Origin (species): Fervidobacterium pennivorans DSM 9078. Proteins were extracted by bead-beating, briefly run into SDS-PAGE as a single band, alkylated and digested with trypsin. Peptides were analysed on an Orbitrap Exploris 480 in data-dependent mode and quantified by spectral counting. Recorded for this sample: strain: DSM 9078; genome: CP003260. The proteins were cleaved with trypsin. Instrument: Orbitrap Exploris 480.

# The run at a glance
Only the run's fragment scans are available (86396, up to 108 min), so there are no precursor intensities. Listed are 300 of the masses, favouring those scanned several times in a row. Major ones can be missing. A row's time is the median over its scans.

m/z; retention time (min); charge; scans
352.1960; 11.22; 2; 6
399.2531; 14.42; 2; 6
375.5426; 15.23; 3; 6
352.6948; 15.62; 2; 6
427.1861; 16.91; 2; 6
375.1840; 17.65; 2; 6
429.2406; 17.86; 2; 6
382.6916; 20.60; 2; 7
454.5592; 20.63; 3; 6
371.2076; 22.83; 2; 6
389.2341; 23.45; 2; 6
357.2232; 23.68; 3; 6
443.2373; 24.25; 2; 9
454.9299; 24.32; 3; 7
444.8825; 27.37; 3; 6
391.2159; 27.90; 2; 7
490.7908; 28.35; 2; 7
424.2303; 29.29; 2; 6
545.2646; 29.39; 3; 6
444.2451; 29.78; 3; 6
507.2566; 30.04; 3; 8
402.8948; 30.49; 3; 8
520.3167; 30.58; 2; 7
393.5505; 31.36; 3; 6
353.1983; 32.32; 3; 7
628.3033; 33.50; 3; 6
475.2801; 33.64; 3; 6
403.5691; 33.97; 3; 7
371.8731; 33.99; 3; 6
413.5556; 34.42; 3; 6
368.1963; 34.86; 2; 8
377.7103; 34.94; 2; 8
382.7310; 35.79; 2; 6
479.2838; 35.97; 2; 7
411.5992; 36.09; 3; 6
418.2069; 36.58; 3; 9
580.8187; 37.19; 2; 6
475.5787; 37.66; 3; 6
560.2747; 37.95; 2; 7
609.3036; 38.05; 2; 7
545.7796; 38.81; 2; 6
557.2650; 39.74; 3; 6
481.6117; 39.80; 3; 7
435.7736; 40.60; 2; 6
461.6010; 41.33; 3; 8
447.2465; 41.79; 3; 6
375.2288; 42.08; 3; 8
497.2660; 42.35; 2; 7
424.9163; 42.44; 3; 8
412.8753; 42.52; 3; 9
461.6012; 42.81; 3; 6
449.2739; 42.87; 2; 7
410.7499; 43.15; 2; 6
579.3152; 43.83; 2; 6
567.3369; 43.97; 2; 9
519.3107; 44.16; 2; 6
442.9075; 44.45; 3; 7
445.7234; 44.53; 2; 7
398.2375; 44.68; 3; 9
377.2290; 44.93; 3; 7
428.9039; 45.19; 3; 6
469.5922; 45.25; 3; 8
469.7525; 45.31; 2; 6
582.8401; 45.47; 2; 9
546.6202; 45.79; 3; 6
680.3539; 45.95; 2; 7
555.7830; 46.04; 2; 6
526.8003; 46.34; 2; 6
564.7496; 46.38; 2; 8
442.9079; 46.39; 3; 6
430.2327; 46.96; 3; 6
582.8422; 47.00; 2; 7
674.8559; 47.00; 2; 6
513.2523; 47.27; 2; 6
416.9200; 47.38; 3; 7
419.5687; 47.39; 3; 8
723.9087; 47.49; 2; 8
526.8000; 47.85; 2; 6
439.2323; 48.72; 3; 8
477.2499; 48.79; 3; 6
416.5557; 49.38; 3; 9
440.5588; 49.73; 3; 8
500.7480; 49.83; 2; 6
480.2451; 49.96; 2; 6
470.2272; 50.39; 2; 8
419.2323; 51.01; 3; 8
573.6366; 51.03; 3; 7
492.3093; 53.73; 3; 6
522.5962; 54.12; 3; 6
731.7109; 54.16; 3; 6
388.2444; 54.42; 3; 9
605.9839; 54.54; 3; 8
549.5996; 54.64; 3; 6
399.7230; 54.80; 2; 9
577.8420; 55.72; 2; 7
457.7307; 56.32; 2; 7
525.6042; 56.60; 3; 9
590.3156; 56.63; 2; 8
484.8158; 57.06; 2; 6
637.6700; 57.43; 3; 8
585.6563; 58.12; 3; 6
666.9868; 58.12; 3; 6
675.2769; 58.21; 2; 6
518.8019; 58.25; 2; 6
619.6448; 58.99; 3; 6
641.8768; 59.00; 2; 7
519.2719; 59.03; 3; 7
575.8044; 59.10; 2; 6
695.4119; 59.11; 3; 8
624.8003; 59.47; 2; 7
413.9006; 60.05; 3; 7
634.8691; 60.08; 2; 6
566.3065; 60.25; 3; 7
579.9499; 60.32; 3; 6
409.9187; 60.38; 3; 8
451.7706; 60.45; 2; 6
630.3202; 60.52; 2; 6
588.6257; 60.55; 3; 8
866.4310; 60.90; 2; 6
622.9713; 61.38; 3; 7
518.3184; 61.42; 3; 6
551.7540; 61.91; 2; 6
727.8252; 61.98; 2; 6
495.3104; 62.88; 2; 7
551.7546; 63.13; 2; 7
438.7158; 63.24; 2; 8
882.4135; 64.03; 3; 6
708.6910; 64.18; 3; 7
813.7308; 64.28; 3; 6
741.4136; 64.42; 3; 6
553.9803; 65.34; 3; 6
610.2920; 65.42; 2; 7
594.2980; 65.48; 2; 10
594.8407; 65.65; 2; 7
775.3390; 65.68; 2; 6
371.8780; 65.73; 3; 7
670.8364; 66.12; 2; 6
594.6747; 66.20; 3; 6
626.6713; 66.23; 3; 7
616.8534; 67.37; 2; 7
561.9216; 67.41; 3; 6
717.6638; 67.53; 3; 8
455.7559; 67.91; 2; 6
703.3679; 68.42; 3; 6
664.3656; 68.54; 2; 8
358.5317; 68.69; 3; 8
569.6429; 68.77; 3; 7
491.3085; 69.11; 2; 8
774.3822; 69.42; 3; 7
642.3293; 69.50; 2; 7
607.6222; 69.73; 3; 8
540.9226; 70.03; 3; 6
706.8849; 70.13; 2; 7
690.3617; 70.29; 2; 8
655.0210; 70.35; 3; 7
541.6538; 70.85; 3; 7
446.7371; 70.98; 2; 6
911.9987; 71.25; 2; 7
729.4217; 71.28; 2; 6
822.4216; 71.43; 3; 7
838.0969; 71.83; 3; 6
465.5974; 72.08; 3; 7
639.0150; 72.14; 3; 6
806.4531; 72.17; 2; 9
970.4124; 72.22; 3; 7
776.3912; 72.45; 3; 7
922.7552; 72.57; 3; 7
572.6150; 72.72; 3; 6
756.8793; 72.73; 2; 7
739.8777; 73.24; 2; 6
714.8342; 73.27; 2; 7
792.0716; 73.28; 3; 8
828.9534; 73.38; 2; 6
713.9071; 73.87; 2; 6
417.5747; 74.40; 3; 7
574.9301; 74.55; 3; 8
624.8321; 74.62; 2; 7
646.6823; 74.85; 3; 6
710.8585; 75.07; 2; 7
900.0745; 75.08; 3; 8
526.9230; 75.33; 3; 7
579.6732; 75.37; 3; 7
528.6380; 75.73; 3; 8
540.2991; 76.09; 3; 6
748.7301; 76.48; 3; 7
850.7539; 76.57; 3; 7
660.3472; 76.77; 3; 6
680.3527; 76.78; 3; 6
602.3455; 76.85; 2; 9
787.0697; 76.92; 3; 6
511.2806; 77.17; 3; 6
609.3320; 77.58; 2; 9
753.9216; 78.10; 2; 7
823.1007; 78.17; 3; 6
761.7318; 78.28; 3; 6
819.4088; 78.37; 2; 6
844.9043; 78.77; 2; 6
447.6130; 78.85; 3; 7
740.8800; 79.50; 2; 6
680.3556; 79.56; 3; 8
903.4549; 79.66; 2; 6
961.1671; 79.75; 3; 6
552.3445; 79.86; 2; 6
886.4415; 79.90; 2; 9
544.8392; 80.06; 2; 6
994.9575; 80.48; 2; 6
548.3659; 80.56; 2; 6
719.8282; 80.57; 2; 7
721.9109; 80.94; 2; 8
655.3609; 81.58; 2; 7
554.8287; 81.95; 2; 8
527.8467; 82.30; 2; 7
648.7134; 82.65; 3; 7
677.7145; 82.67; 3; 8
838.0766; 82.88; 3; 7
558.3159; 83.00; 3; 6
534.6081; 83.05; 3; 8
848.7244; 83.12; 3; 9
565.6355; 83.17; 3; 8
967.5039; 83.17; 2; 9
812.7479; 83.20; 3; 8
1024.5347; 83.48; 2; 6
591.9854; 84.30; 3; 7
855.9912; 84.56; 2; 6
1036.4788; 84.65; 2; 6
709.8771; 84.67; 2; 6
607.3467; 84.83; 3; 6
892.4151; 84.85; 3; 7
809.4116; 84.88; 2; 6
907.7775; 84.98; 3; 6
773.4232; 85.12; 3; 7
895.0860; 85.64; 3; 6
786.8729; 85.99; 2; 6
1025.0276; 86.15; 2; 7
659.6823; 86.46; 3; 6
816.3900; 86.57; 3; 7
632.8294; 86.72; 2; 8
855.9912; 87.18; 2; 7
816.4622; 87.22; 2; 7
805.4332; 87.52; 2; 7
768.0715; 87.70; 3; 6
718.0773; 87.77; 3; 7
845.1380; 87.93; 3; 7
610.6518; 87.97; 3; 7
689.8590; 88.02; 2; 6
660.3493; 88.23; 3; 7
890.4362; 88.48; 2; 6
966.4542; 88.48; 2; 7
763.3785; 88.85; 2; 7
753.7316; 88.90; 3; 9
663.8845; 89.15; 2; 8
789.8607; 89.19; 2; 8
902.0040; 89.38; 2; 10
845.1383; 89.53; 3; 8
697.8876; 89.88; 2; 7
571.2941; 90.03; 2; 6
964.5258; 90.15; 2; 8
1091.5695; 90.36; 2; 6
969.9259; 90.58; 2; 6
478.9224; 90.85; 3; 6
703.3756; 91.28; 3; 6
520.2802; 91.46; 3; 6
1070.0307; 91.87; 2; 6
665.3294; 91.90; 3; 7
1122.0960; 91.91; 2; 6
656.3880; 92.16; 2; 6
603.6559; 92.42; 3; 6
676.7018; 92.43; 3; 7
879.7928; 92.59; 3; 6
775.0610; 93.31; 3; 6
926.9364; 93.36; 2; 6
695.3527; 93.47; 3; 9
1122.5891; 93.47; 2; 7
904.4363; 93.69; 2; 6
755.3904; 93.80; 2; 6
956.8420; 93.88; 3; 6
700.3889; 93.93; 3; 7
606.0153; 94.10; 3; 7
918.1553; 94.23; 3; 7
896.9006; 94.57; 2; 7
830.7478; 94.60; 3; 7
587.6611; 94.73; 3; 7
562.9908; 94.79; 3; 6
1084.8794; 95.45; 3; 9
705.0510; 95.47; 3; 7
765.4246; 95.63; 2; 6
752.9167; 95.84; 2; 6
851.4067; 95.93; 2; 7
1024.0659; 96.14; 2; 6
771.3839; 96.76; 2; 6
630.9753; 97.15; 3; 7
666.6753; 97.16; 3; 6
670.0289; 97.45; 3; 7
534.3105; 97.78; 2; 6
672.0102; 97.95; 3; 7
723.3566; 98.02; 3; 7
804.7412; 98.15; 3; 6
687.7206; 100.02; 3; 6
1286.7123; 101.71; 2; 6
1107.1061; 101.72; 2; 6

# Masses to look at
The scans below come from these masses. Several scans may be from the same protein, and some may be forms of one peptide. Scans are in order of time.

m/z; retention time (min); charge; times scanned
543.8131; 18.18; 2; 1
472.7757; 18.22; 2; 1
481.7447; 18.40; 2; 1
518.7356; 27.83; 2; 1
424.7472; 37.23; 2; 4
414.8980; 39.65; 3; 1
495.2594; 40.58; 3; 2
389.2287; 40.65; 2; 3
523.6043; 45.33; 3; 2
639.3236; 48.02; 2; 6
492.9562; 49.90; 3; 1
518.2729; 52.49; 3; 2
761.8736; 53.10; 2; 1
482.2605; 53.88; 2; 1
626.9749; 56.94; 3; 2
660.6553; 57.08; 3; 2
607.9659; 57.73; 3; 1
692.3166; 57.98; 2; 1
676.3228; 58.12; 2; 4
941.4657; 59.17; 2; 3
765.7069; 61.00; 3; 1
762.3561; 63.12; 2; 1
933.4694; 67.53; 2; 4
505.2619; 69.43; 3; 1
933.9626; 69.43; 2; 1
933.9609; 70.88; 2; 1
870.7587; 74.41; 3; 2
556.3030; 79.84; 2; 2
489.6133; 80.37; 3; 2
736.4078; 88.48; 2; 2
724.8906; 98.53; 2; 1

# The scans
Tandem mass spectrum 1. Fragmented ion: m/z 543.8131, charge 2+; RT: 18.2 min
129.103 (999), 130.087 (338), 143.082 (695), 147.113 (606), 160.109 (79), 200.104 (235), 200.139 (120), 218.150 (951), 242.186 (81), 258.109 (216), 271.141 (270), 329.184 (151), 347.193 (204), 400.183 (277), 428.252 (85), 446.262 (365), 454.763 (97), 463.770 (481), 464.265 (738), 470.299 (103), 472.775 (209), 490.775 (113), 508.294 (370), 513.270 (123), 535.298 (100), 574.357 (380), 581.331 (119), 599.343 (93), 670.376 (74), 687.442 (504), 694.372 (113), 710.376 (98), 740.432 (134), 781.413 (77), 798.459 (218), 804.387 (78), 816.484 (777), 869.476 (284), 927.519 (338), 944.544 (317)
Possible peptides: {"AAQELKVEAK": "99%"}
Source protein: ABC-type transport system, periplasmic component/surface lipoprotein (Ferpe_0004, H9U9H4)
Marked peaks: y1-H2O (129.103), y1-NH3 (130.087), b2 (143.082), y1 (147.113), internal-AQ (200.104), y2-H2O (200.139), y2 (218.150), internal-LK (242.186), internal-QE (258.109), b3 (271.141), y3-H2O (329.184), y3 (347.193), b4 (400.183), y4-H2O (428.252), y4 (446.262), y8-H2O^2+ (463.770), y8-NH3^2+ (464.265), internal-ELKV (470.299), y8^2+ (472.775), y9^2+ (508.294), b5 (513.270), prec-NH3^2+ (535.298), y5 (574.357), y6 (687.442), b7 (740.432), y7 (816.484), b8 (869.476), y8-NH3 (927.519), y8 (944.544)

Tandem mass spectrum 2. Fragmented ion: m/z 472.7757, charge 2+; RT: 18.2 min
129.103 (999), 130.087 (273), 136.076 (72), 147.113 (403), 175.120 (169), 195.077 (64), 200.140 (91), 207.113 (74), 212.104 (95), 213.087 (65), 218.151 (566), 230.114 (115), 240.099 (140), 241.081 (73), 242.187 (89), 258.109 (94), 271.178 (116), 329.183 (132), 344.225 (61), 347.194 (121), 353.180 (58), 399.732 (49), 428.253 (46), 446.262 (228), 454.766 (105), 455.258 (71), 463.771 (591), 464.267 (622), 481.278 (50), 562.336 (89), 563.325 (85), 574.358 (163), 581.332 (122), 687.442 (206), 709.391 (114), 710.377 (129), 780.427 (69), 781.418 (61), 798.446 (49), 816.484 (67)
Against scan 1, this peptide measures about 142.07 Da lighter. Shared peaks include scan 1's y1, y2, y3, y4, y5, y6 and y7. Moved by the same mass: scan 1's b4 to 258.109 (b2 here).
Possible peptides: {"QELKVEAK": "99%"}
Source protein: ABC-type transport system, periplasmic component/surface lipoprotein (Ferpe_0004, H9U9H4)
Marked peaks: y1-H2O (129.103), y1-NH3 (130.087), y1 (147.113), y2-H2O (200.140), y2 (218.151), a2 (230.114), b2-H2O (240.099), b2-NH3 (241.081), internal-LK (242.187), b2 (258.109), y3-H2O (329.183), y6^2+ (344.225), y3 (347.194), b3-H2O (353.180), y4-H2O (428.253), y4 (446.262), prec-H2O^2+ (463.771), prec-NH3^2+ (464.267), b4-H2O (481.278), y5 (574.358), b5-NH3 (581.332), y6 (687.442), b6-H2O (709.391), b6-NH3 (710.377), b7-H2O (780.427), b7-NH3 (781.418), b7 (798.446), y7 (816.484)

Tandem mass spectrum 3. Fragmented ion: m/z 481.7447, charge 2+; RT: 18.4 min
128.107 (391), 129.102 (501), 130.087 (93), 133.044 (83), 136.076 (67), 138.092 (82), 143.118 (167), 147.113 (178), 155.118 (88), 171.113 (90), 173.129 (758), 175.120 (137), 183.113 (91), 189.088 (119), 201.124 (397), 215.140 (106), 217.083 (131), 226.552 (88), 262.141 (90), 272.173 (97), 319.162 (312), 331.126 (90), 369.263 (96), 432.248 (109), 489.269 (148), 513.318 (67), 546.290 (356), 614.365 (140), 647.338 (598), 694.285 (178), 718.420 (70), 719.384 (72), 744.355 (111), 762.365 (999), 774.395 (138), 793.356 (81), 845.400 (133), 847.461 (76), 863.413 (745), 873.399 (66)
Possible peptides: {"VTDTGGLGDK": "99%"}
Source protein: ABC-type transport system, periplasmic component/surface lipoprotein (Ferpe_0004, H9U9H4)
Marked peaks: y1-H2O (129.102), y1-NH3 (130.087), internal-GL-CO (143.118), y1 (147.113), internal-GL (171.113), a2 (173.129), b2-H2O (183.113), internal-TD-CO (189.088), b2 (201.124), internal-TD (217.083), y2 (262.141), y3 (319.162), internal-DTGG (331.126), y4 (432.248), y5 (489.269), y6 (546.290), y7 (647.338), y8-H2O (744.355), y8 (762.365), y9-H2O (845.400), y9 (863.413)

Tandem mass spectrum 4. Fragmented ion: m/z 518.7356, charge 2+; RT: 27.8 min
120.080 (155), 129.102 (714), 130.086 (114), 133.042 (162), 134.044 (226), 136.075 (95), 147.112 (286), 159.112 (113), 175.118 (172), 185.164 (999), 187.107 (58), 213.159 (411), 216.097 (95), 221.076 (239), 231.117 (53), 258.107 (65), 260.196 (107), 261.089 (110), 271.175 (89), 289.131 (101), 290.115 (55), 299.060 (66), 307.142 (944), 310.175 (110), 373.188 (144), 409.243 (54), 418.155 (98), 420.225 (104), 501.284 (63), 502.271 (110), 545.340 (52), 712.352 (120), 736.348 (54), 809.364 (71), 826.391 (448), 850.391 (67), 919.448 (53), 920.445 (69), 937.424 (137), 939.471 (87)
Possible peptides: {"VIMSQEQSD": "40%"}
Source protein: ABC-type transport system, periplasmic component/surface lipoprotein (Ferpe_0004, H9U9H4), if the peptide is right
Marked peaks: y1 (134.044), a2 (185.164), b2 (213.159), y2 (221.076)

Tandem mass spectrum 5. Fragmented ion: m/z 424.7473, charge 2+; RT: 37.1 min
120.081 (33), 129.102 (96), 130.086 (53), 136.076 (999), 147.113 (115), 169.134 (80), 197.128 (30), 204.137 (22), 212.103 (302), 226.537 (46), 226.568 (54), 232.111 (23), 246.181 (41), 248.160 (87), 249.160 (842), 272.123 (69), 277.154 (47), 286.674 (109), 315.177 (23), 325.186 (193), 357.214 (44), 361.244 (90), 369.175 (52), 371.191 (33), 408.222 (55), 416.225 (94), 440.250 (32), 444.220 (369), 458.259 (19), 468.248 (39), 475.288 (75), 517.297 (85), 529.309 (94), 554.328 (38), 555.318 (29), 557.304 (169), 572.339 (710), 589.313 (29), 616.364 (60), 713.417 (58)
Possible peptides: {"YIPNLTK": "99%"}
Source protein: ABC-type transport system, periplasmic component/surface lipoprotein (Ferpe_0004, H9U9H4)
Marked peaks: y1-H2O (129.102), y1-NH3 (130.086), immonium Y (136.076), y1 (147.113), internal-PN (212.103), y2 (248.160), a2 (249.160), b2 (277.154), y5^2+ (286.674), internal-IPN (325.186), y3 (361.244), y4-NH3 (458.259), y4 (475.288), y5-H2O (554.328), y5-NH3 (555.318), y5 (572.339)

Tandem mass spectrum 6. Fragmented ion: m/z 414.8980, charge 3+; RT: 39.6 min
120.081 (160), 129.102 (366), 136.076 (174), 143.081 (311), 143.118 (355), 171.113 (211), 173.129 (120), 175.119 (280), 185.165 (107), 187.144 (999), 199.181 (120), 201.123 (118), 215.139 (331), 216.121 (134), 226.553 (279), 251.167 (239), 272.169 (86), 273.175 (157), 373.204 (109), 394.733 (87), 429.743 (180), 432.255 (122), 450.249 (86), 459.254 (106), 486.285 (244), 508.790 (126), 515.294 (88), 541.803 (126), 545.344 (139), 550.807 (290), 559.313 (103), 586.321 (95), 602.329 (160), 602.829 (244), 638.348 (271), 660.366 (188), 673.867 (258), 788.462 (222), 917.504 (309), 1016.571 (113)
Possible peptides: {"AAELIEDGLRR": "99%"}
Source protein: Thiamine thiazole synthase (thi4, H9UB76)
Marked peaks: b2 (143.081), y1 (175.119), y4^2+ (251.167), y6^2+ (373.204), y7^2+ (429.743), y8^2+ (486.285), y9-H2O^2+ (541.803), y9^2+ (550.807), y10^2+ (586.321)

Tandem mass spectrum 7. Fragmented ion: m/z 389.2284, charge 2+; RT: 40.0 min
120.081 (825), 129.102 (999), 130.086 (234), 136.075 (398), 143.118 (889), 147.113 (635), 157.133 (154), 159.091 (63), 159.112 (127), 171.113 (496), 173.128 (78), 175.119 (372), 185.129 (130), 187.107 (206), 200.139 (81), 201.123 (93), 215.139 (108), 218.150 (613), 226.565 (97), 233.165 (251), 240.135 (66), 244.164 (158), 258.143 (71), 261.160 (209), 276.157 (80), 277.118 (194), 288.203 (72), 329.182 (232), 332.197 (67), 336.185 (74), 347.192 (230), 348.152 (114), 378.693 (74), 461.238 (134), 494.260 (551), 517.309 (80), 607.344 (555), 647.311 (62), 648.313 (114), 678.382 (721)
Possible peptides: {"VAIFEAK": "98%"}
Source protein: Thiamine thiazole synthase (thi4, H9UB76)
Marked peaks: immonium F (120.081), y1-H2O (129.102), y1-NH3 (130.086), a2 (143.118), y1 (147.113), internal-AI-CO (157.133), b2 (171.113), internal-AI (185.129), y2-H2O (200.139), y2-NH3 (201.123), y2 (218.150), internal-IF-CO (233.165), internal-IF (261.160), internal-FE (277.118), y3-H2O (329.182), internal-AIF (332.197), y3 (347.192), internal-FEA (348.152), internal-AIFE (461.238), y4 (494.260), y5 (607.344), y6 (678.382)

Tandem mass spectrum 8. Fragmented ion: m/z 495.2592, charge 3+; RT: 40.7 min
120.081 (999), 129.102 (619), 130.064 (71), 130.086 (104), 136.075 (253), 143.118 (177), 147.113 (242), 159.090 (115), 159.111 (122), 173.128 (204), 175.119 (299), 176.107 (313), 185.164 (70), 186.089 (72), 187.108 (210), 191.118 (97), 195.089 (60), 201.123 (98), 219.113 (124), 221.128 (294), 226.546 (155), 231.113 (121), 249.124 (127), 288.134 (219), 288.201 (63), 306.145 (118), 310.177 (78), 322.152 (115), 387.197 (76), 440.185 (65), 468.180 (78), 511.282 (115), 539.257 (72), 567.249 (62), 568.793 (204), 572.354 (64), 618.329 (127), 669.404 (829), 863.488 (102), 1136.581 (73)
Possible peptides: {"FTVDGTGHPANLVR": "99%"}
Source protein: Thiamine thiazole synthase (thi4, H9UB76)
Marked peaks: immonium F (120.081), internal-TV-CO (173.128), y1 (175.119), internal-AN (186.089), internal-GH (195.089), internal-TV (201.123), a2 (221.128), b2-H2O (231.113), b2 (249.124), y10^2+ (511.282), y11^2+ (568.793), y5 (572.354), y12^2+ (618.329), y6 (669.404), y8 (863.488), y11 (1136.581)

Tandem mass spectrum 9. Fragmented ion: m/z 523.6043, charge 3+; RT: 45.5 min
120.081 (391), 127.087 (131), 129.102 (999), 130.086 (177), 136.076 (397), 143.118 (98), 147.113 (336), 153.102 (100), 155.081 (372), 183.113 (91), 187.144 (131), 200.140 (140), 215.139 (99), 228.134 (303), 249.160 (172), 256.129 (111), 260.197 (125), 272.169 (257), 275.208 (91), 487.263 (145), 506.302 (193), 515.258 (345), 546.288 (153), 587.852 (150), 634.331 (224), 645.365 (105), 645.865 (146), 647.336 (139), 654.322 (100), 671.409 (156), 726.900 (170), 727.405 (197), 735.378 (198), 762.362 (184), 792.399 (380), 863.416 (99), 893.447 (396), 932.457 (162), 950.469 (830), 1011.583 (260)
Compared with scan 3, the neutral mass is about 606.32 Da heavier. Shared peaks include that scan's y1, y6, y7, y8 and y9.
Possible peptides: {"FKAIM(ox)VTDTGGLGDK": "90%"}
Source protein: ABC-type transport system, periplasmic component/surface lipoprotein (Ferpe_0004, H9U9H4)
Marked peaks: immonium F (120.081), y1-H2O (129.102), y1-NH3 (130.086), y1 (147.113), y6 (546.288), y7 (647.336), y8 (762.362), y9 (863.416)

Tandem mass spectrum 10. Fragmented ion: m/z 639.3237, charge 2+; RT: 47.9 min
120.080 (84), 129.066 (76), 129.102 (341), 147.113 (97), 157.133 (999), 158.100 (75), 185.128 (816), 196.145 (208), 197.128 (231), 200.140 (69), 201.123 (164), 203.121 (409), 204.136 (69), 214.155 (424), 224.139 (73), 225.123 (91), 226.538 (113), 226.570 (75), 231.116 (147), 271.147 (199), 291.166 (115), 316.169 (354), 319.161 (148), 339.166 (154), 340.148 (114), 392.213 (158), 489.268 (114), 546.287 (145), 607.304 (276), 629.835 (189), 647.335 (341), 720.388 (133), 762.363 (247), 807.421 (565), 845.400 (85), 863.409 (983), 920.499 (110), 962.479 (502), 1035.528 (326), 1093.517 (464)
Relative to scan 3, the neutral mass is about 315.16 Da heavier. Shared peaks include that scan's y1, y3, y5, y6, y7, y8 and y9.
Possible peptides: {"AIMVTDTGGLGDK": "99%"}
Source protein: ABC-type transport system, periplasmic component/surface lipoprotein (Ferpe_0004, H9U9H4)
Marked peaks: y1-H2O (129.102), y1 (147.113), a2 (157.133), b2 (185.128), internal-VT (201.123), internal-MV-CO (203.121), internal-MV (231.116), b3 (316.169), y3 (319.161), y5 (489.268), y6 (546.287), y7 (647.335), y8 (762.363), y9-H2O (845.400), y9 (863.409), y10 (962.479), y11 (1093.517)

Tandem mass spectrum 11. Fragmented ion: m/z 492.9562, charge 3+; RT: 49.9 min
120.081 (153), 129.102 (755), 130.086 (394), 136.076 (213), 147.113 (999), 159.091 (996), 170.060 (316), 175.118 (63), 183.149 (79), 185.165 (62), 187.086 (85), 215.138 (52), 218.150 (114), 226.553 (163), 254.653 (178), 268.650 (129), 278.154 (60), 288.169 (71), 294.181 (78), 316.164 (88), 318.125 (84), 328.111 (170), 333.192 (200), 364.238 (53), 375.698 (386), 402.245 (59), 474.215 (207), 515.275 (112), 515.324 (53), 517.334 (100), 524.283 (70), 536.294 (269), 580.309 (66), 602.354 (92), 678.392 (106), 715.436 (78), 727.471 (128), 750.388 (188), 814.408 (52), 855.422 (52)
Possible peptides: {"ERLHVDPISVIAK": "99%"}
Source protein: Thiamine thiazole synthase (thi4, H9UB76)
Marked peaks: y1-H2O (129.102), y1-NH3 (130.086), y1 (147.113), y2 (218.150), b4^2+ (268.650), y7^2+ (364.238), b6^2+ (375.698), b9-H2O^2+ (515.275), y5 (517.334), b9^2+ (524.283), b4 (536.294), y7 (727.471), b6 (750.388)

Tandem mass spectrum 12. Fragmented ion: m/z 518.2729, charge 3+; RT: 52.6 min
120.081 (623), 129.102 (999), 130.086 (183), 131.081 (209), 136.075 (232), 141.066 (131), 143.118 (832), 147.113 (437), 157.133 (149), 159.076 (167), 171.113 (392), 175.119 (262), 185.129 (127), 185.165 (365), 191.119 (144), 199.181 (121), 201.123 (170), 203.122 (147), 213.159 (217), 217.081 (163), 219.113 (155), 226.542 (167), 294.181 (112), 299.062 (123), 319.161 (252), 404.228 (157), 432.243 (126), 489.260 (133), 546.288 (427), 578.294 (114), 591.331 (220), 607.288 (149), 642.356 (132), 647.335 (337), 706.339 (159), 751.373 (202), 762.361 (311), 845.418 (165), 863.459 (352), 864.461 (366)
Compared with scan 9, the neutral mass is about 15.99 Da lighter. Shared peaks include scan 9's y1, y6, y7 and y8.
Possible peptides: {"FKAIMVTDTGGLGDK": "98%"}
Source protein: ABC-type transport system, periplasmic component/surface lipoprotein (Ferpe_0004, H9U9H4)
Marked peaks: immonium F (120.081), y1-H2O (129.102), y1-NH3 (130.086), y1 (147.113), y3 (319.161), y4 (432.243), y6 (546.288), b5 (591.331), y7 (647.335), y8 (762.361)

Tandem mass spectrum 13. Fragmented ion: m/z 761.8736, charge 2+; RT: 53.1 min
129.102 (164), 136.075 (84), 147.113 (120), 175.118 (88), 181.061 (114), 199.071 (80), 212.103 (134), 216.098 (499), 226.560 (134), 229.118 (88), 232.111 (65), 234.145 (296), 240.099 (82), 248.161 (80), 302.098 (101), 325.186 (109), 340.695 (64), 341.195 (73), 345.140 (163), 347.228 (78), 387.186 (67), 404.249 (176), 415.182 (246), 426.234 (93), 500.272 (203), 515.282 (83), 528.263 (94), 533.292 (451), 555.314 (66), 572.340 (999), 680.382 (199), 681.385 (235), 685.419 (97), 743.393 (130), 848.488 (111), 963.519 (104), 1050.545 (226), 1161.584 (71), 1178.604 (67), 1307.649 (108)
Relative to scan 5, the neutral mass is about 674.25 Da heavier. Shared peaks include that scan's y1, y2 and y5.
Possible peptides: {"SQEQSDYIPNLTK": "99%"}
Source protein: ABC-type transport system, periplasmic component/surface lipoprotein (Ferpe_0004, H9U9H4)
Marked peaks: y1-H2O (129.102), immonium Y (136.075), y1 (147.113), b2-NH3 (199.071), internal-PN (212.103), b2 (216.098), y2 (248.161), internal-IPN (325.186), b3 (345.140), internal-PNLT (426.234), y5-NH3 (555.314), y5 (572.340), y6 (685.419), y7 (848.488), y8 (963.519), y9 (1050.545), y10-NH3 (1161.584), y10 (1178.604), y11 (1307.649)

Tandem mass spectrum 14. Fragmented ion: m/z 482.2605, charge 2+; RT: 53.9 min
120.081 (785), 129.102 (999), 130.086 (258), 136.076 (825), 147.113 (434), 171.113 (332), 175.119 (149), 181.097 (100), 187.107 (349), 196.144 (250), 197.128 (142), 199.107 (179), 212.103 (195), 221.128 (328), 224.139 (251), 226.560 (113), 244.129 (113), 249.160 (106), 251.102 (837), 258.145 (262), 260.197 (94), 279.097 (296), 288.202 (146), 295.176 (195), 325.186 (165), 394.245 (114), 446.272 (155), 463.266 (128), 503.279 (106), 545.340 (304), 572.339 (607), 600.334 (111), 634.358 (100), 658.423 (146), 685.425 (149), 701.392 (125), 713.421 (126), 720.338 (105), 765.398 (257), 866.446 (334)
Against scan 13, this peptide measures about 559.23 Da lighter. The peaks in common include that scan's y1, y5 and y6.
Possible peptides: {"DYIPNLTK": "60%"}
Source protein: ABC-type transport system, periplasmic component/surface lipoprotein (Ferpe_0004, H9U9H4), if the peptide is right
Marked peaks: y1-H2O (129.102), y1-NH3 (130.086), immonium Y (136.076), y1 (147.113), a2 (251.102), b2 (279.097), internal-IPN (325.186), y5 (572.339), y6 (685.425)

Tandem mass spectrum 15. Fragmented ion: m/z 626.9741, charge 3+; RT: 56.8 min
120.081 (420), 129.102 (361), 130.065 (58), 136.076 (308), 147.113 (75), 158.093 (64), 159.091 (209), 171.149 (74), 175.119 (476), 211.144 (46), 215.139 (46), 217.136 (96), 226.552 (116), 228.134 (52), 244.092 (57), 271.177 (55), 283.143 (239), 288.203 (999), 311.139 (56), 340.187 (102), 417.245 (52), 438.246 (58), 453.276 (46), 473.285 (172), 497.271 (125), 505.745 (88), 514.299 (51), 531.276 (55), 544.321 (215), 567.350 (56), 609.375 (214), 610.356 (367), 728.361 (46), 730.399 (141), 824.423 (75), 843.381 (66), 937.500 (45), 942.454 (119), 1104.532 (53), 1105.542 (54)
Possible peptides: {"GGLGDKSFNDGTWAGIQR": "90%"}
Source protein: ABC-type transport system, periplasmic component/surface lipoprotein (Ferpe_0004, H9U9H4)
Marked peaks: immonium F (120.081), y1-NH3 (158.093), immonium W (159.091), y1 (175.119), b3 (228.134), y4 (473.285), y5 (544.321), y6 (730.399)

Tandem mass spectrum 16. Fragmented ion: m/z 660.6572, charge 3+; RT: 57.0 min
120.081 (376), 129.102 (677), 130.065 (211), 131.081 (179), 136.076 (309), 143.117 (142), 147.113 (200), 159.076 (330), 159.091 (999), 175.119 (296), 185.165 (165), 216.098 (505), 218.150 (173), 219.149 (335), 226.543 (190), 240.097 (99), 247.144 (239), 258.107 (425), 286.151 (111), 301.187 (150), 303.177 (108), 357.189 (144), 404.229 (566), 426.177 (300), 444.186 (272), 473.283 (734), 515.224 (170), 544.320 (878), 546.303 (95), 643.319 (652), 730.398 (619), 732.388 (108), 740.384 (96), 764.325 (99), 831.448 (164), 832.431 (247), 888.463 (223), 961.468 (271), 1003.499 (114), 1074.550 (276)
Against scan 15, this peptide measures about 101.05 Da heavier. The peaks in common include scan 15's y1, y4, y5 and y6.
Possible peptides: {"TGGLGDKSFNDGTWAGIQR": "99%"}
Source protein: ABC-type transport system, periplasmic component/surface lipoprotein (Ferpe_0004, H9U9H4)
Marked peaks: immonium F (120.081), a2 (131.081), b2 (159.076), immonium W (159.091), y1 (175.119), b3 (216.098), y2-NH3 (286.151), y2 (303.177), y6-NH3^2+ (357.189), y4 (473.283), y5 (544.320), y6 (730.398), y7 (831.448), y8 (888.463), y9 (1003.499)

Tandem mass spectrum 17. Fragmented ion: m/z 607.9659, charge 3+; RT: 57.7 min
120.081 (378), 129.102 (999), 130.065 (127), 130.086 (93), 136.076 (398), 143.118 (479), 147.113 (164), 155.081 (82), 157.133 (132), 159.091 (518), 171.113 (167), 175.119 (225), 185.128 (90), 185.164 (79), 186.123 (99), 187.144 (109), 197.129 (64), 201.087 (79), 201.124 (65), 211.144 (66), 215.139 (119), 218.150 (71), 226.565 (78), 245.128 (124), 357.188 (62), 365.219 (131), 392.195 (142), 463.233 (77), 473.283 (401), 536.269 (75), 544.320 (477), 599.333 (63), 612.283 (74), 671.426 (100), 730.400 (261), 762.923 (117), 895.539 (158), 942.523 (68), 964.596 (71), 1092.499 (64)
Relative to scan 15, the neutral mass is about 57.02 Da lighter. Shared peaks include scan 15's y1, y4, y5 and y6. Shifted by that mass: scan 15's b3 to 171.113 (b2 here).
Possible peptides: {"GLGDKSFNDGTWAGIQR": "90%"}
Source protein: ABC-type transport system, periplasmic component/surface lipoprotein (Ferpe_0004, H9U9H4)
Marked peaks: immonium F (120.081), a2 (143.118), immonium W (159.091), b2 (171.113), y1 (175.119), y6-NH3^2+ (357.188), y4 (473.283), y5 (544.320), y6 (730.400), b11 (1092.499)

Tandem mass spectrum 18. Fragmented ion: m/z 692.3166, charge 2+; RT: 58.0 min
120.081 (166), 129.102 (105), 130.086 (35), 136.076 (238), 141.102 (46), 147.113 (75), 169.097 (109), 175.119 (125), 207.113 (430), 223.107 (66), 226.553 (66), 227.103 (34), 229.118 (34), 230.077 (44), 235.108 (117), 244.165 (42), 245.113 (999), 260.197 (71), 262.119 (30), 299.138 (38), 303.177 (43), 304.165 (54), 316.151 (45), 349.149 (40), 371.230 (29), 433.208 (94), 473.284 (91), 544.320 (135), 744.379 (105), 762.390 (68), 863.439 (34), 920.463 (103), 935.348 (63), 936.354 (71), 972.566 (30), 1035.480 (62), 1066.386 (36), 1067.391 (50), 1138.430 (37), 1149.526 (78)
Relative to scan 17, the neutral mass is about 438.26 Da lighter. The peaks in common include that scan's y1, y4 and y5.
Possible peptides: {"SFNDGTW(diox)AGIQR": "90%"}
Source protein: ABC-type transport system, periplasmic component/surface lipoprotein (Ferpe_0004, H9U9H4)
Marked peaks: immonium F (120.081), y1 (175.119), a2 (207.113), b2 (235.108), y2 (303.177), b3 (349.149), y4 (473.284), y5 (544.320), y6 (762.390), y7 (863.439), y8 (920.463), y9 (1035.480), y10 (1149.526)

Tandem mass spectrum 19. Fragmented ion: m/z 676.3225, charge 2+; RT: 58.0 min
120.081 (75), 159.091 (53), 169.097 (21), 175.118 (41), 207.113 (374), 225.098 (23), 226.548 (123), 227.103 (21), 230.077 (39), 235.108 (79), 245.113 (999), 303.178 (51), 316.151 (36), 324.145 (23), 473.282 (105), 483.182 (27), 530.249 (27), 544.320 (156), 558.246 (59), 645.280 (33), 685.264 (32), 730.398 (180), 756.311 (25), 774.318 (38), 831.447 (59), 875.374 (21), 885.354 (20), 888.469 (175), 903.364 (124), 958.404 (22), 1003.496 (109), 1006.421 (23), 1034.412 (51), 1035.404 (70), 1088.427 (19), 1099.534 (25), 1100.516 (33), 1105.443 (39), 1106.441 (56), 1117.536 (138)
Against scan 18, the neutral mass is about 31.99 Da lighter. Shared peaks include scan 18's b2, y1, y2, y4 and y5. Moved by the same mass: scan 18's y6 to 730.398, y7 to 831.447, y8 to 888.469, y9 to 1003.496, y10 to 1117.536.
Possible peptides: {"SFNDGTWAGIQR": "99%"}
Source protein: ABC-type transport system, periplasmic component/surface lipoprotein (Ferpe_0004, H9U9H4)
Marked peaks: immonium F (120.081), immonium W (159.091), y1 (175.118), a2 (207.113), internal-ND (230.077), b2 (235.108), y2 (303.178), y4 (473.282), y5 (544.320), y6 (730.398), y7 (831.447), y8 (888.469), y9 (1003.496), y10-H2O (1099.534), y10-NH3 (1100.516), y10 (1117.536)

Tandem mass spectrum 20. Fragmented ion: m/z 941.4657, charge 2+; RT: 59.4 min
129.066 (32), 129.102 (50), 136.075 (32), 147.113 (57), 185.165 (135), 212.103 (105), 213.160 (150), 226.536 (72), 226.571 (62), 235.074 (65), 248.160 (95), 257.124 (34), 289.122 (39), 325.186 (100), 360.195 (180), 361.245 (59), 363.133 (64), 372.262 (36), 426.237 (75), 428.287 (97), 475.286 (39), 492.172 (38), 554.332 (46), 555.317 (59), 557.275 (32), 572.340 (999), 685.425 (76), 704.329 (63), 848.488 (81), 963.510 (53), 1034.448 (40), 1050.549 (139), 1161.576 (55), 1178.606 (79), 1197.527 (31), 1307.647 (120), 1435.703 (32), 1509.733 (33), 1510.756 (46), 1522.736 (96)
Compared with scan 13, the neutral mass is about 359.18 Da heavier. The peaks in common include that scan's y2, y5, y6, y7, y8, y9, y10 and y11. Shifted by that mass: scan 13's b3 to 704.329 (b6 here).
Possible peptides: {"VIM(ox)SQEQSDYIPNLTK": "99%"}
Source protein: ABC-type transport system, periplasmic component/surface lipoprotein (Ferpe_0004, H9U9H4)
Marked peaks: y1-H2O (129.102), immonium Y (136.075), y1 (147.113), a2 (185.165), internal-PN (212.103), b2 (213.160), internal-M(ox)S (235.074), y2 (248.160), internal-IPN (325.186), b3 (360.195), y3 (361.245), internal-M(ox)SQ (363.133), internal-PNLT (426.237), y4 (475.286), internal-M(ox)SQE (492.172), y5-H2O (554.332), y5-NH3 (555.317), b5-H2O (557.275), y5 (572.340), y6 (685.425), b6 (704.329), y7 (848.488), y8 (963.510), b9 (1034.448), y9 (1050.549), y10-NH3 (1161.576), y10 (1178.606), y11 (1307.647), y12 (1435.703), y13 (1522.736)

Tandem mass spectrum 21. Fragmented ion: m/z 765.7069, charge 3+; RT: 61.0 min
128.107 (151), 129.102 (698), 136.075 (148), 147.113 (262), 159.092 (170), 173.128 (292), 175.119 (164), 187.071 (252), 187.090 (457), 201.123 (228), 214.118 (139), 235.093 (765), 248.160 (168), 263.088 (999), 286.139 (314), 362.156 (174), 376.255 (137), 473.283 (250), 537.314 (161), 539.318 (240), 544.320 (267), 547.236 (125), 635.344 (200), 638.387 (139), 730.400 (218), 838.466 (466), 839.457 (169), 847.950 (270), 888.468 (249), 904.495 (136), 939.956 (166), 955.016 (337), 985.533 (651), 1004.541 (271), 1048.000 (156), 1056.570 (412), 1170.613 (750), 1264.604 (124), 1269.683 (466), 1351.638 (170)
Relative to scan 16, this peptide measures about 315.15 Da heavier. The peaks in common include scan 16's y1, y4, y5, y6 and y8.
Possible peptides: {"VTDTGGLGDKSFNDGTWAGIQR": "90%"}
Source protein: ABC-type transport system, periplasmic component/surface lipoprotein (Ferpe_0004, H9U9H4)
Marked peaks: immonium W (159.092), a2 (173.128), y1 (175.119), b2 (201.123), internal-LGD (286.139), y4 (473.283), y5 (544.320), y6 (730.400), y8 (888.468), y18^2+ (939.956), y20^2+ (1048.000), y11 (1264.604), y12 (1351.638)

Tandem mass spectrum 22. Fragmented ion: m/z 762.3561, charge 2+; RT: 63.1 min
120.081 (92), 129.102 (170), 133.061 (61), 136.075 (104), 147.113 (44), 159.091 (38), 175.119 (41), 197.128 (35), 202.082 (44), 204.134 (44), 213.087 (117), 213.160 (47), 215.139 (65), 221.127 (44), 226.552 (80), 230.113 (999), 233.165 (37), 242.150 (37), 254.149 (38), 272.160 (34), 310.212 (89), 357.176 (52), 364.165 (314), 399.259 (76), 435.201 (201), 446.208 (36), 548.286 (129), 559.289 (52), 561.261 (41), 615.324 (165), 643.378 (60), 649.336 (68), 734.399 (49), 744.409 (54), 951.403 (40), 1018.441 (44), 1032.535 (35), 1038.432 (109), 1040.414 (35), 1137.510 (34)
Possible peptides: {"VIMSQEQSDYIPN": "85%"}
Source protein: ABC-type transport system, periplasmic component/surface lipoprotein (Ferpe_0004, H9U9H4)
Marked peaks: y1 (133.061), immonium Y (136.075), y2-NH3 (213.087), b2 (213.160), y2 (230.113), b5 (559.289), b9 (1018.441)

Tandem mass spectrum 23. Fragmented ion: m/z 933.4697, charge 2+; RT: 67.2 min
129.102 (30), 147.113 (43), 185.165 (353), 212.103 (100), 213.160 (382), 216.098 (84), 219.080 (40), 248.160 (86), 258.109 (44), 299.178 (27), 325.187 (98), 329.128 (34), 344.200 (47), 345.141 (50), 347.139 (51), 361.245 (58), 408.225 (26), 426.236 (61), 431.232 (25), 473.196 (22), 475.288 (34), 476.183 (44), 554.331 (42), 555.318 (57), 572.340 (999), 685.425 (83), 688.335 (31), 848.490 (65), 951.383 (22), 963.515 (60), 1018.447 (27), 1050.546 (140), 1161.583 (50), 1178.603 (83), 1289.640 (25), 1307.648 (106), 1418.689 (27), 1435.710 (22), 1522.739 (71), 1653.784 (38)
Compared with scan 20, the neutral mass is about 15.99 Da lighter. Recurring here: scan 20's y6, y7, y8, y9, y10, y11, y12 and y13. Shifted by that mass: that scan's b3 to 344.200, b6 to 688.335, b9 to 1018.447.
Possible peptides: {"VIMSQEQSDYIPNLTK": "99%"}
Source protein: ABC-type transport system, periplasmic component/surface lipoprotein (Ferpe_0004, H9U9H4)
Marked peaks: y1-H2O (129.102), y1 (147.113), a2 (185.165), internal-PN (212.103), b2 (213.160), internal-SQ (216.098), internal-MS (219.080), y2 (248.160), internal-QE (258.109), internal-IPN (325.187), internal-MSQ-H2O (329.128), b3 (344.200), internal-SQE (345.141), internal-MSQ (347.139), y3 (361.245), internal-PNLT (426.236), b4 (431.232), internal-SQEQ (473.196), y4 (475.288), internal-MSQE (476.183), y5-H2O (554.331), y5-NH3 (555.318), y5 (572.340), y6 (685.425), b6 (688.335), y7 (848.490), y8 (963.515), b9 (1018.447), y9 (1050.546), y10-NH3 (1161.583), y10 (1178.603), y11-H2O (1289.640), y11 (1307.648), y12-NH3 (1418.689), y12 (1435.710), y13 (1522.739), y14 (1653.784)

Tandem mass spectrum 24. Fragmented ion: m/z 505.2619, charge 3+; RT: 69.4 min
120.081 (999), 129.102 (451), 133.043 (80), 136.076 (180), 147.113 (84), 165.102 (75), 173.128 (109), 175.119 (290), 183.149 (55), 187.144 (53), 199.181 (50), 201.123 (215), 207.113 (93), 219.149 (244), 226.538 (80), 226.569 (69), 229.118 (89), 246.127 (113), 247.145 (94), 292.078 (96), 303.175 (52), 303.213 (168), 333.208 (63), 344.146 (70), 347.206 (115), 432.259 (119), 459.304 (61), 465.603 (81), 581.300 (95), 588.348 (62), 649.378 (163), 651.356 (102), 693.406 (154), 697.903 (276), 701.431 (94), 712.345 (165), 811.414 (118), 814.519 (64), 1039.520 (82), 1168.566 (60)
Possible peptides: {"VFVEDLVMYDKR": "99%"}
Source protein: Thiamine thiazole synthase (thi4, H9UB76)
Marked peaks: immonium F (120.081), immonium Y (136.076), y1 (175.119), internal-VE-CO (201.123), a2 (219.149), internal-VE (229.118), b2 (247.145), y2 (303.213), internal-VED (344.146), y4 (581.300), y5 (712.345), y6 (811.414), y8 (1039.520), y9 (1168.566)

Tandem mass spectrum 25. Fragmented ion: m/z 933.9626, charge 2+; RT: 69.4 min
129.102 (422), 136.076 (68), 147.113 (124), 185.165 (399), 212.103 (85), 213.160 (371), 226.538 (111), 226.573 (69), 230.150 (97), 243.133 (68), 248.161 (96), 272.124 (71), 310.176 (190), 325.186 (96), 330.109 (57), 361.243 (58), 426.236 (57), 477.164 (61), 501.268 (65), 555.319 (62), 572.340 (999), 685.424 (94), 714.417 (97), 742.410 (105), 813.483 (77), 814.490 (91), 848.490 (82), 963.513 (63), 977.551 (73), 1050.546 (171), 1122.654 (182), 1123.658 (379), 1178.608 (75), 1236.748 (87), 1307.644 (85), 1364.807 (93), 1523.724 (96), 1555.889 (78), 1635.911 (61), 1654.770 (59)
Against scan 23, this peptide measures about 0.99 Da heavier. Shared peaks include that scan's y3, y5, y6, y7, y8, y9, y10 and y11. Shifted by that mass: that scan's y13 to 1523.724, y14 to 1654.770.
Possible peptides: {"VIMSQ(deam)EQSDYIPNLTK": "95%"}
Source protein: ABC-type transport system, periplasmic component/surface lipoprotein (Ferpe_0004, H9U9H4)
Marked peaks: y1-H2O (129.102), immonium Y (136.076), y1 (147.113), a2 (185.165), internal-PN (212.103), b2 (213.160), y2-H2O (230.150), y2 (248.161), internal-IPN (325.186), y3 (361.243), internal-PNLT (426.236), internal-MSQ(deam)E (477.164), y5-NH3 (555.319), y5 (572.340), y6 (685.424), y7 (848.490), y8 (963.513), y9 (1050.546), y10 (1178.608), y11 (1307.644), y13 (1523.724), y14 (1654.770)

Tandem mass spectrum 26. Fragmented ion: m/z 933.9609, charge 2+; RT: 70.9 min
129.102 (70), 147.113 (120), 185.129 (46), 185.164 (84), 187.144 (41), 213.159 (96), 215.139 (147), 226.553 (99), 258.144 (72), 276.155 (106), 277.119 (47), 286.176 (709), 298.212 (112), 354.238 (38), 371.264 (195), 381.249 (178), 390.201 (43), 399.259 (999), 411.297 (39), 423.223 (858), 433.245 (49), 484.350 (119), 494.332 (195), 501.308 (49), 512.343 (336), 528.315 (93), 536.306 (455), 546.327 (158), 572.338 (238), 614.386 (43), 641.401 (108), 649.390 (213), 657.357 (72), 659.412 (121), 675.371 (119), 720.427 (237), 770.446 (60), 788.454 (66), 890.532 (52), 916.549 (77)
Possible peptides: {"VIMSQ(deam)EQSDYIPNLTK": "20%", "VIMSQEQ(deam)SDYIPNLTK": "20%"}
Source protein: ABC-type transport system, periplasmic component/surface lipoprotein (Ferpe_0004, H9U9H4), if the peptide is right
Marked peaks, taking the likeliest candidate: y1-H2O (129.102), y1 (147.113), a2 (185.164), b2 (213.159), y5 (572.338)

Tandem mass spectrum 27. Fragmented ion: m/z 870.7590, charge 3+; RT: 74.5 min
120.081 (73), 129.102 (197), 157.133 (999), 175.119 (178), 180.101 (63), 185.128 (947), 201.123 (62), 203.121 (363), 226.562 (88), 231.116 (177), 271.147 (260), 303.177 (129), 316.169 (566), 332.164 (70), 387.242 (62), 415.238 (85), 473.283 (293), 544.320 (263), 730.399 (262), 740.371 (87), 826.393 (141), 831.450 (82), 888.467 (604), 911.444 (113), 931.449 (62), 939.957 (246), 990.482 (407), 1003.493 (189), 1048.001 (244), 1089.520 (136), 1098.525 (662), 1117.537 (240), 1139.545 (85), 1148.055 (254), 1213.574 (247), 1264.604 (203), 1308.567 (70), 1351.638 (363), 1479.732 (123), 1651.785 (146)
Against scan 21, the neutral mass is about 315.16 Da heavier. The peaks in common include that scan's y4, y5, y6, y8, y11, y12, y18^2+ and y20^2+.
Possible peptides: {"AIMVTDTGGLGDKSFNDGTWAGIQR": "99%"}
Source protein: ABC-type transport system, periplasmic component/surface lipoprotein (Ferpe_0004, H9U9H4)
Marked peaks: immonium F (120.081), a2 (157.133), y1 (175.119), b2 (185.128), internal-VT (201.123), internal-MV-CO (203.121), internal-MV (231.116), y2 (303.177), b3 (316.169), internal-MVT (332.164), a4 (387.242), b4 (415.238), y4 (473.283), y5 (544.320), y6 (730.399), y13^2+ (740.371), y15^2+ (826.393), y7 (831.450), y8 (888.467), y17^2+ (911.444), y18-NH3^2+ (931.449), y18^2+ (939.957), y19^2+ (990.482), y9 (1003.493), y20^2+ (1048.001), y21-H2O^2+ (1089.520), y21^2+ (1098.525), y10 (1117.537), y22-NH3^2+ (1139.545), y22^2+ (1148.055), y23^2+ (1213.574), y11 (1264.604), y12 (1351.638), y13 (1479.732), y15 (1651.785)

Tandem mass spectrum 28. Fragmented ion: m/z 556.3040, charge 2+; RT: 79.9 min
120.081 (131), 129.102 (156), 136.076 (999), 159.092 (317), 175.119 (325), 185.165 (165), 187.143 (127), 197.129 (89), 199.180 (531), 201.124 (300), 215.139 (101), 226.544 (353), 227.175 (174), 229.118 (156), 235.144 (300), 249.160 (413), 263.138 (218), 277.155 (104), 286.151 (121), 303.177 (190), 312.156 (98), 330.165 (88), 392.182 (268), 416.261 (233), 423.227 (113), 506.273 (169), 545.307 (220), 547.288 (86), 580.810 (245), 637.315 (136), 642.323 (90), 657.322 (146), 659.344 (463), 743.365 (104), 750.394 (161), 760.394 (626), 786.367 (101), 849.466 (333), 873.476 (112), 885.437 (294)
Possible peptides: {"YVVLMPFSR": "75%"}
Source protein: Ribonuclease, Rne/Rng family (Ferpe_0374, H9UAH1), if the peptide is right
Marked peaks: immonium F (120.081), immonium Y (136.076), y1 (175.119), a2 (235.144), b2 (263.138), y4 (506.273), prec-H2O^2+ (547.288), y5 (637.315), y6 (750.394), y7 (849.466)

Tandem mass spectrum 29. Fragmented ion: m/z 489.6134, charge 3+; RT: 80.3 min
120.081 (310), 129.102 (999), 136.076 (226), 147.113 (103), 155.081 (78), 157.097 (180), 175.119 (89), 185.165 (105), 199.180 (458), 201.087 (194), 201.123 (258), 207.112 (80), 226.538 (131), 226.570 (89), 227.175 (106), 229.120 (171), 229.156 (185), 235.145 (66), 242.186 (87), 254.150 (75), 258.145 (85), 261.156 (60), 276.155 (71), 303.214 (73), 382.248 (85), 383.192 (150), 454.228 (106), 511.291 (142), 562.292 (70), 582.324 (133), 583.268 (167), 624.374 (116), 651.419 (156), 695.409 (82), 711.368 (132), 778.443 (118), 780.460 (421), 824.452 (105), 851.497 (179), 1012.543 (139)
Possible peptides: {"LIVESFFEKLNK": "90%"}
Source protein: Thiamine thiazole synthase (thi4, H9UB76)
Marked peaks: immonium F (120.081), y1-H2O (129.102), y1 (147.113), a2 (199.180), b2 (227.175), y2 (261.156), y9-H2O^2+ (562.292), y6 (778.443), y8 (1012.543)

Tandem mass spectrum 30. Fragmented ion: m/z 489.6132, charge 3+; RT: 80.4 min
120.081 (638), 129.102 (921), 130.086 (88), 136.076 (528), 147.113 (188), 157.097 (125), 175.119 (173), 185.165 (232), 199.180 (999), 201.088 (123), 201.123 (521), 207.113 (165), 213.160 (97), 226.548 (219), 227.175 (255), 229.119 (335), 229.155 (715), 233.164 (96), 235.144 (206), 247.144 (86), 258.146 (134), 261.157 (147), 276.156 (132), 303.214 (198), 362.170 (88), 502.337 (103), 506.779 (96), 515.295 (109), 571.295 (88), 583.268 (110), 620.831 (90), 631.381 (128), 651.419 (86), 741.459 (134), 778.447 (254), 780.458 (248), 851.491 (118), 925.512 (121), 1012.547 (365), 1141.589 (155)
Same precursor as scan 29 and at about the same time. The peaks in common include scan 29's b2, y1, y2, y6 and y8.
Possible peptides: {"LIVESFFEKLNK": "99%"}
Source protein: Thiamine thiazole synthase (thi4, H9UB76)
Marked peaks: immonium F (120.081), y1-H2O (129.102), y1-NH3 (130.086), y1 (147.113), a2 (199.180), b2 (227.175), y2 (261.157), y4 (502.337), y8^2+ (506.779), y9^2+ (571.295), y10^2+ (620.831), y5 (631.381), y6 (778.447), y7 (925.512), y8 (1012.547), y9 (1141.589)

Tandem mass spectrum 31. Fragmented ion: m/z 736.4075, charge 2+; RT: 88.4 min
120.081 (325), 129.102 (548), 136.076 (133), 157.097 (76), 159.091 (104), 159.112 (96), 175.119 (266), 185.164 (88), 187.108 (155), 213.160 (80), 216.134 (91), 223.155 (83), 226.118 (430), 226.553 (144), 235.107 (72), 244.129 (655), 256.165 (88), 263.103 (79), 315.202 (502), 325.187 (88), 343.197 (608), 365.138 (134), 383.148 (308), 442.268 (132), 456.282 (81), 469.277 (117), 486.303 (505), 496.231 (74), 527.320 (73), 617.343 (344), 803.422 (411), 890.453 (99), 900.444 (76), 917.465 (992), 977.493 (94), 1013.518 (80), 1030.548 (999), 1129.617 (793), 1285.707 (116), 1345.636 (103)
Possible peptides: {"VSGVVINWMPTIR": "99%"}
Source protein: Thiamine thiazole synthase (thi4, H9UB76)
Marked peaks: internal-GV-CO (129.102), internal-GV (157.097), immonium W (159.091), a2 (159.112), y1 (175.119), internal-VI-CO (185.164), b2 (187.108), internal-VI (213.160), a3 (216.134), b3-H2O (226.118), b3 (244.129), internal-GVV (256.165), a4 (315.202), b4-H2O (325.187), b4 (343.197), b5 (442.268), y4-NH3 (469.277), y4 (486.303), y5 (617.343), y6 (803.422), y7-NH3 (900.444), y7 (917.465), y8-NH3 (1013.518), y8 (1030.548), y9 (1129.617), y11 (1285.707)

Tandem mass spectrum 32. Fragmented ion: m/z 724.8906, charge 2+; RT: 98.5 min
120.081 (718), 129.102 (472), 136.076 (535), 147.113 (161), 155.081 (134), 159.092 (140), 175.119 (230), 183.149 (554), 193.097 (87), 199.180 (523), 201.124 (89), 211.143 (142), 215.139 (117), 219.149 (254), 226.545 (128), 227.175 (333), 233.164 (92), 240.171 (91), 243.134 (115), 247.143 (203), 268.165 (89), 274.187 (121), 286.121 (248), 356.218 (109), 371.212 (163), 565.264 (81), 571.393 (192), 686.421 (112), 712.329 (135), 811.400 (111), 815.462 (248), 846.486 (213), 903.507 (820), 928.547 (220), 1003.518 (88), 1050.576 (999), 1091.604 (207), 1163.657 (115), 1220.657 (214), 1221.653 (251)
Possible peptides: {"MGPIFGGMILSGLR": "90%"}
Source protein: Thiamine thiazole synthase (thi4, H9UB76)
Marked peaks: immonium F (120.081), y1 (175.119), internal-GPI (268.165), b3 (286.121), y8 (846.486), y9 (903.507), y10 (1050.576), y11 (1163.657)

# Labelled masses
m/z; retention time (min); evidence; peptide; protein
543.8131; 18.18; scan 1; AAQELKVEAK; ABC-type transport system, periplasmic component/surface lipoprotein (H9U9H4)
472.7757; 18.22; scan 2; QELKVEAK; ABC-type transport system, periplasmic component/surface lipoprotein (H9U9H4)
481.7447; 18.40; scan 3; VTDTGGLGDK; ABC-type transport system, periplasmic component/surface lipoprotein (H9U9H4)
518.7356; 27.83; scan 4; VIMSQEQSD (only a guess); ABC-type transport system, periplasmic component/surface lipoprotein (H9U9H4), if the peptide is right
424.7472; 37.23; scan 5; YIPNLTK; ABC-type transport system, periplasmic component/surface lipoprotein (H9U9H4)
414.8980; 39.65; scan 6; AAELIEDGLRR; thi4
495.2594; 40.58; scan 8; FTVDGTGHPANLVR; thi4
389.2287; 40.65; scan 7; VAIFEAK; thi4
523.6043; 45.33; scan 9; FKAIM(ox)VTDTGGLGDK; ABC-type transport system, periplasmic component/surface lipoprotein (H9U9H4)
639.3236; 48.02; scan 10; AIMVTDTGGLGDK; ABC-type transport system, periplasmic component/surface lipoprotein (H9U9H4)
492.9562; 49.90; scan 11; ERLHVDPISVIAK; thi4
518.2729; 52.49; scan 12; FKAIMVTDTGGLGDK; ABC-type transport system, periplasmic component/surface lipoprotein (H9U9H4)
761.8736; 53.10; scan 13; SQEQSDYIPNLTK; ABC-type transport system, periplasmic component/surface lipoprotein (H9U9H4)
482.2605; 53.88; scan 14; DYIPNLTK (uncertain); ABC-type transport system, periplasmic component/surface lipoprotein (H9U9H4), if the peptide is right
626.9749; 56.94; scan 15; GGLGDKSFNDGTWAGIQR; ABC-type transport system, periplasmic component/surface lipoprotein (H9U9H4)
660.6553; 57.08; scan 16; TGGLGDKSFNDGTWAGIQR; ABC-type transport system, periplasmic component/surface lipoprotein (H9U9H4)
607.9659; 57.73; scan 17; GLGDKSFNDGTWAGIQR; ABC-type transport system, periplasmic component/surface lipoprotein (H9U9H4)
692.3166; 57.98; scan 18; SFNDGTW(diox)AGIQR; ABC-type transport system, periplasmic component/surface lipoprotein (H9U9H4)
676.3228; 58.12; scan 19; SFNDGTWAGIQR; ABC-type transport system, periplasmic component/surface lipoprotein (H9U9H4)
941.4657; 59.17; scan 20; VIM(ox)SQEQSDYIPNLTK; ABC-type transport system, periplasmic component/surface lipoprotein (H9U9H4)
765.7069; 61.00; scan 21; VTDTGGLGDKSFNDGTWAGIQR; ABC-type transport system, periplasmic component/surface lipoprotein (H9U9H4)
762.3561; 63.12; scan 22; VIMSQEQSDYIPN; ABC-type transport system, periplasmic component/surface lipoprotein (H9U9H4)
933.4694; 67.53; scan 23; VIMSQEQSDYIPNLTK; ABC-type transport system, periplasmic component/surface lipoprotein (H9U9H4)
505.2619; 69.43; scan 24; VFVEDLVMYDKR; thi4
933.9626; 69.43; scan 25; VIMSQ(deam)EQSDYIPNLTK; ABC-type transport system, periplasmic component/surface lipoprotein (H9U9H4)
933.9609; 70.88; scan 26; VIMSQ(deam)EQSDYIPNLTK (only a guess); ABC-type transport system, periplasmic component/surface lipoprotein (H9U9H4), if the peptide is right
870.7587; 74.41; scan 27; AIMVTDTGGLGDKSFNDGTWAGIQR; ABC-type transport system, periplasmic component/surface lipoprotein (H9U9H4)
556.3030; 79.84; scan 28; YVVLMPFSR (uncertain); Ribonuclease, Rne/Rng family (H9UAH1), if the peptide is right
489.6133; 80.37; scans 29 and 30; LIVESFFEKLNK; thi4
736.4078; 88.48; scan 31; VSGVVINWMPTIR; thi4
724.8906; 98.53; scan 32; MGPIFGGMILSGLR; thi4

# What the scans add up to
- Scans 1, 2, 3, 5, 9, 10, 12, 13, 15, 16, 17, 18, 19, 20, 21, 22, 23, 25 and 27: 15 peptides of ABC-type transport system, periplasmic component/surface lipoprotein (Ferpe_0004, H9U9H4). These scans cover residues 20-72 of its 366 residues. Scans 4, 14 and 26 may belong here too.
- Scans 6, 7, 8, 11, 24, 29, 30, 31 and 32: 8 peptides of Thiamine thiazole synthase (thi4, H9UB76). These scans cover residues 10-21, 50-56, 123-174 and 240-264 of its 275 residues.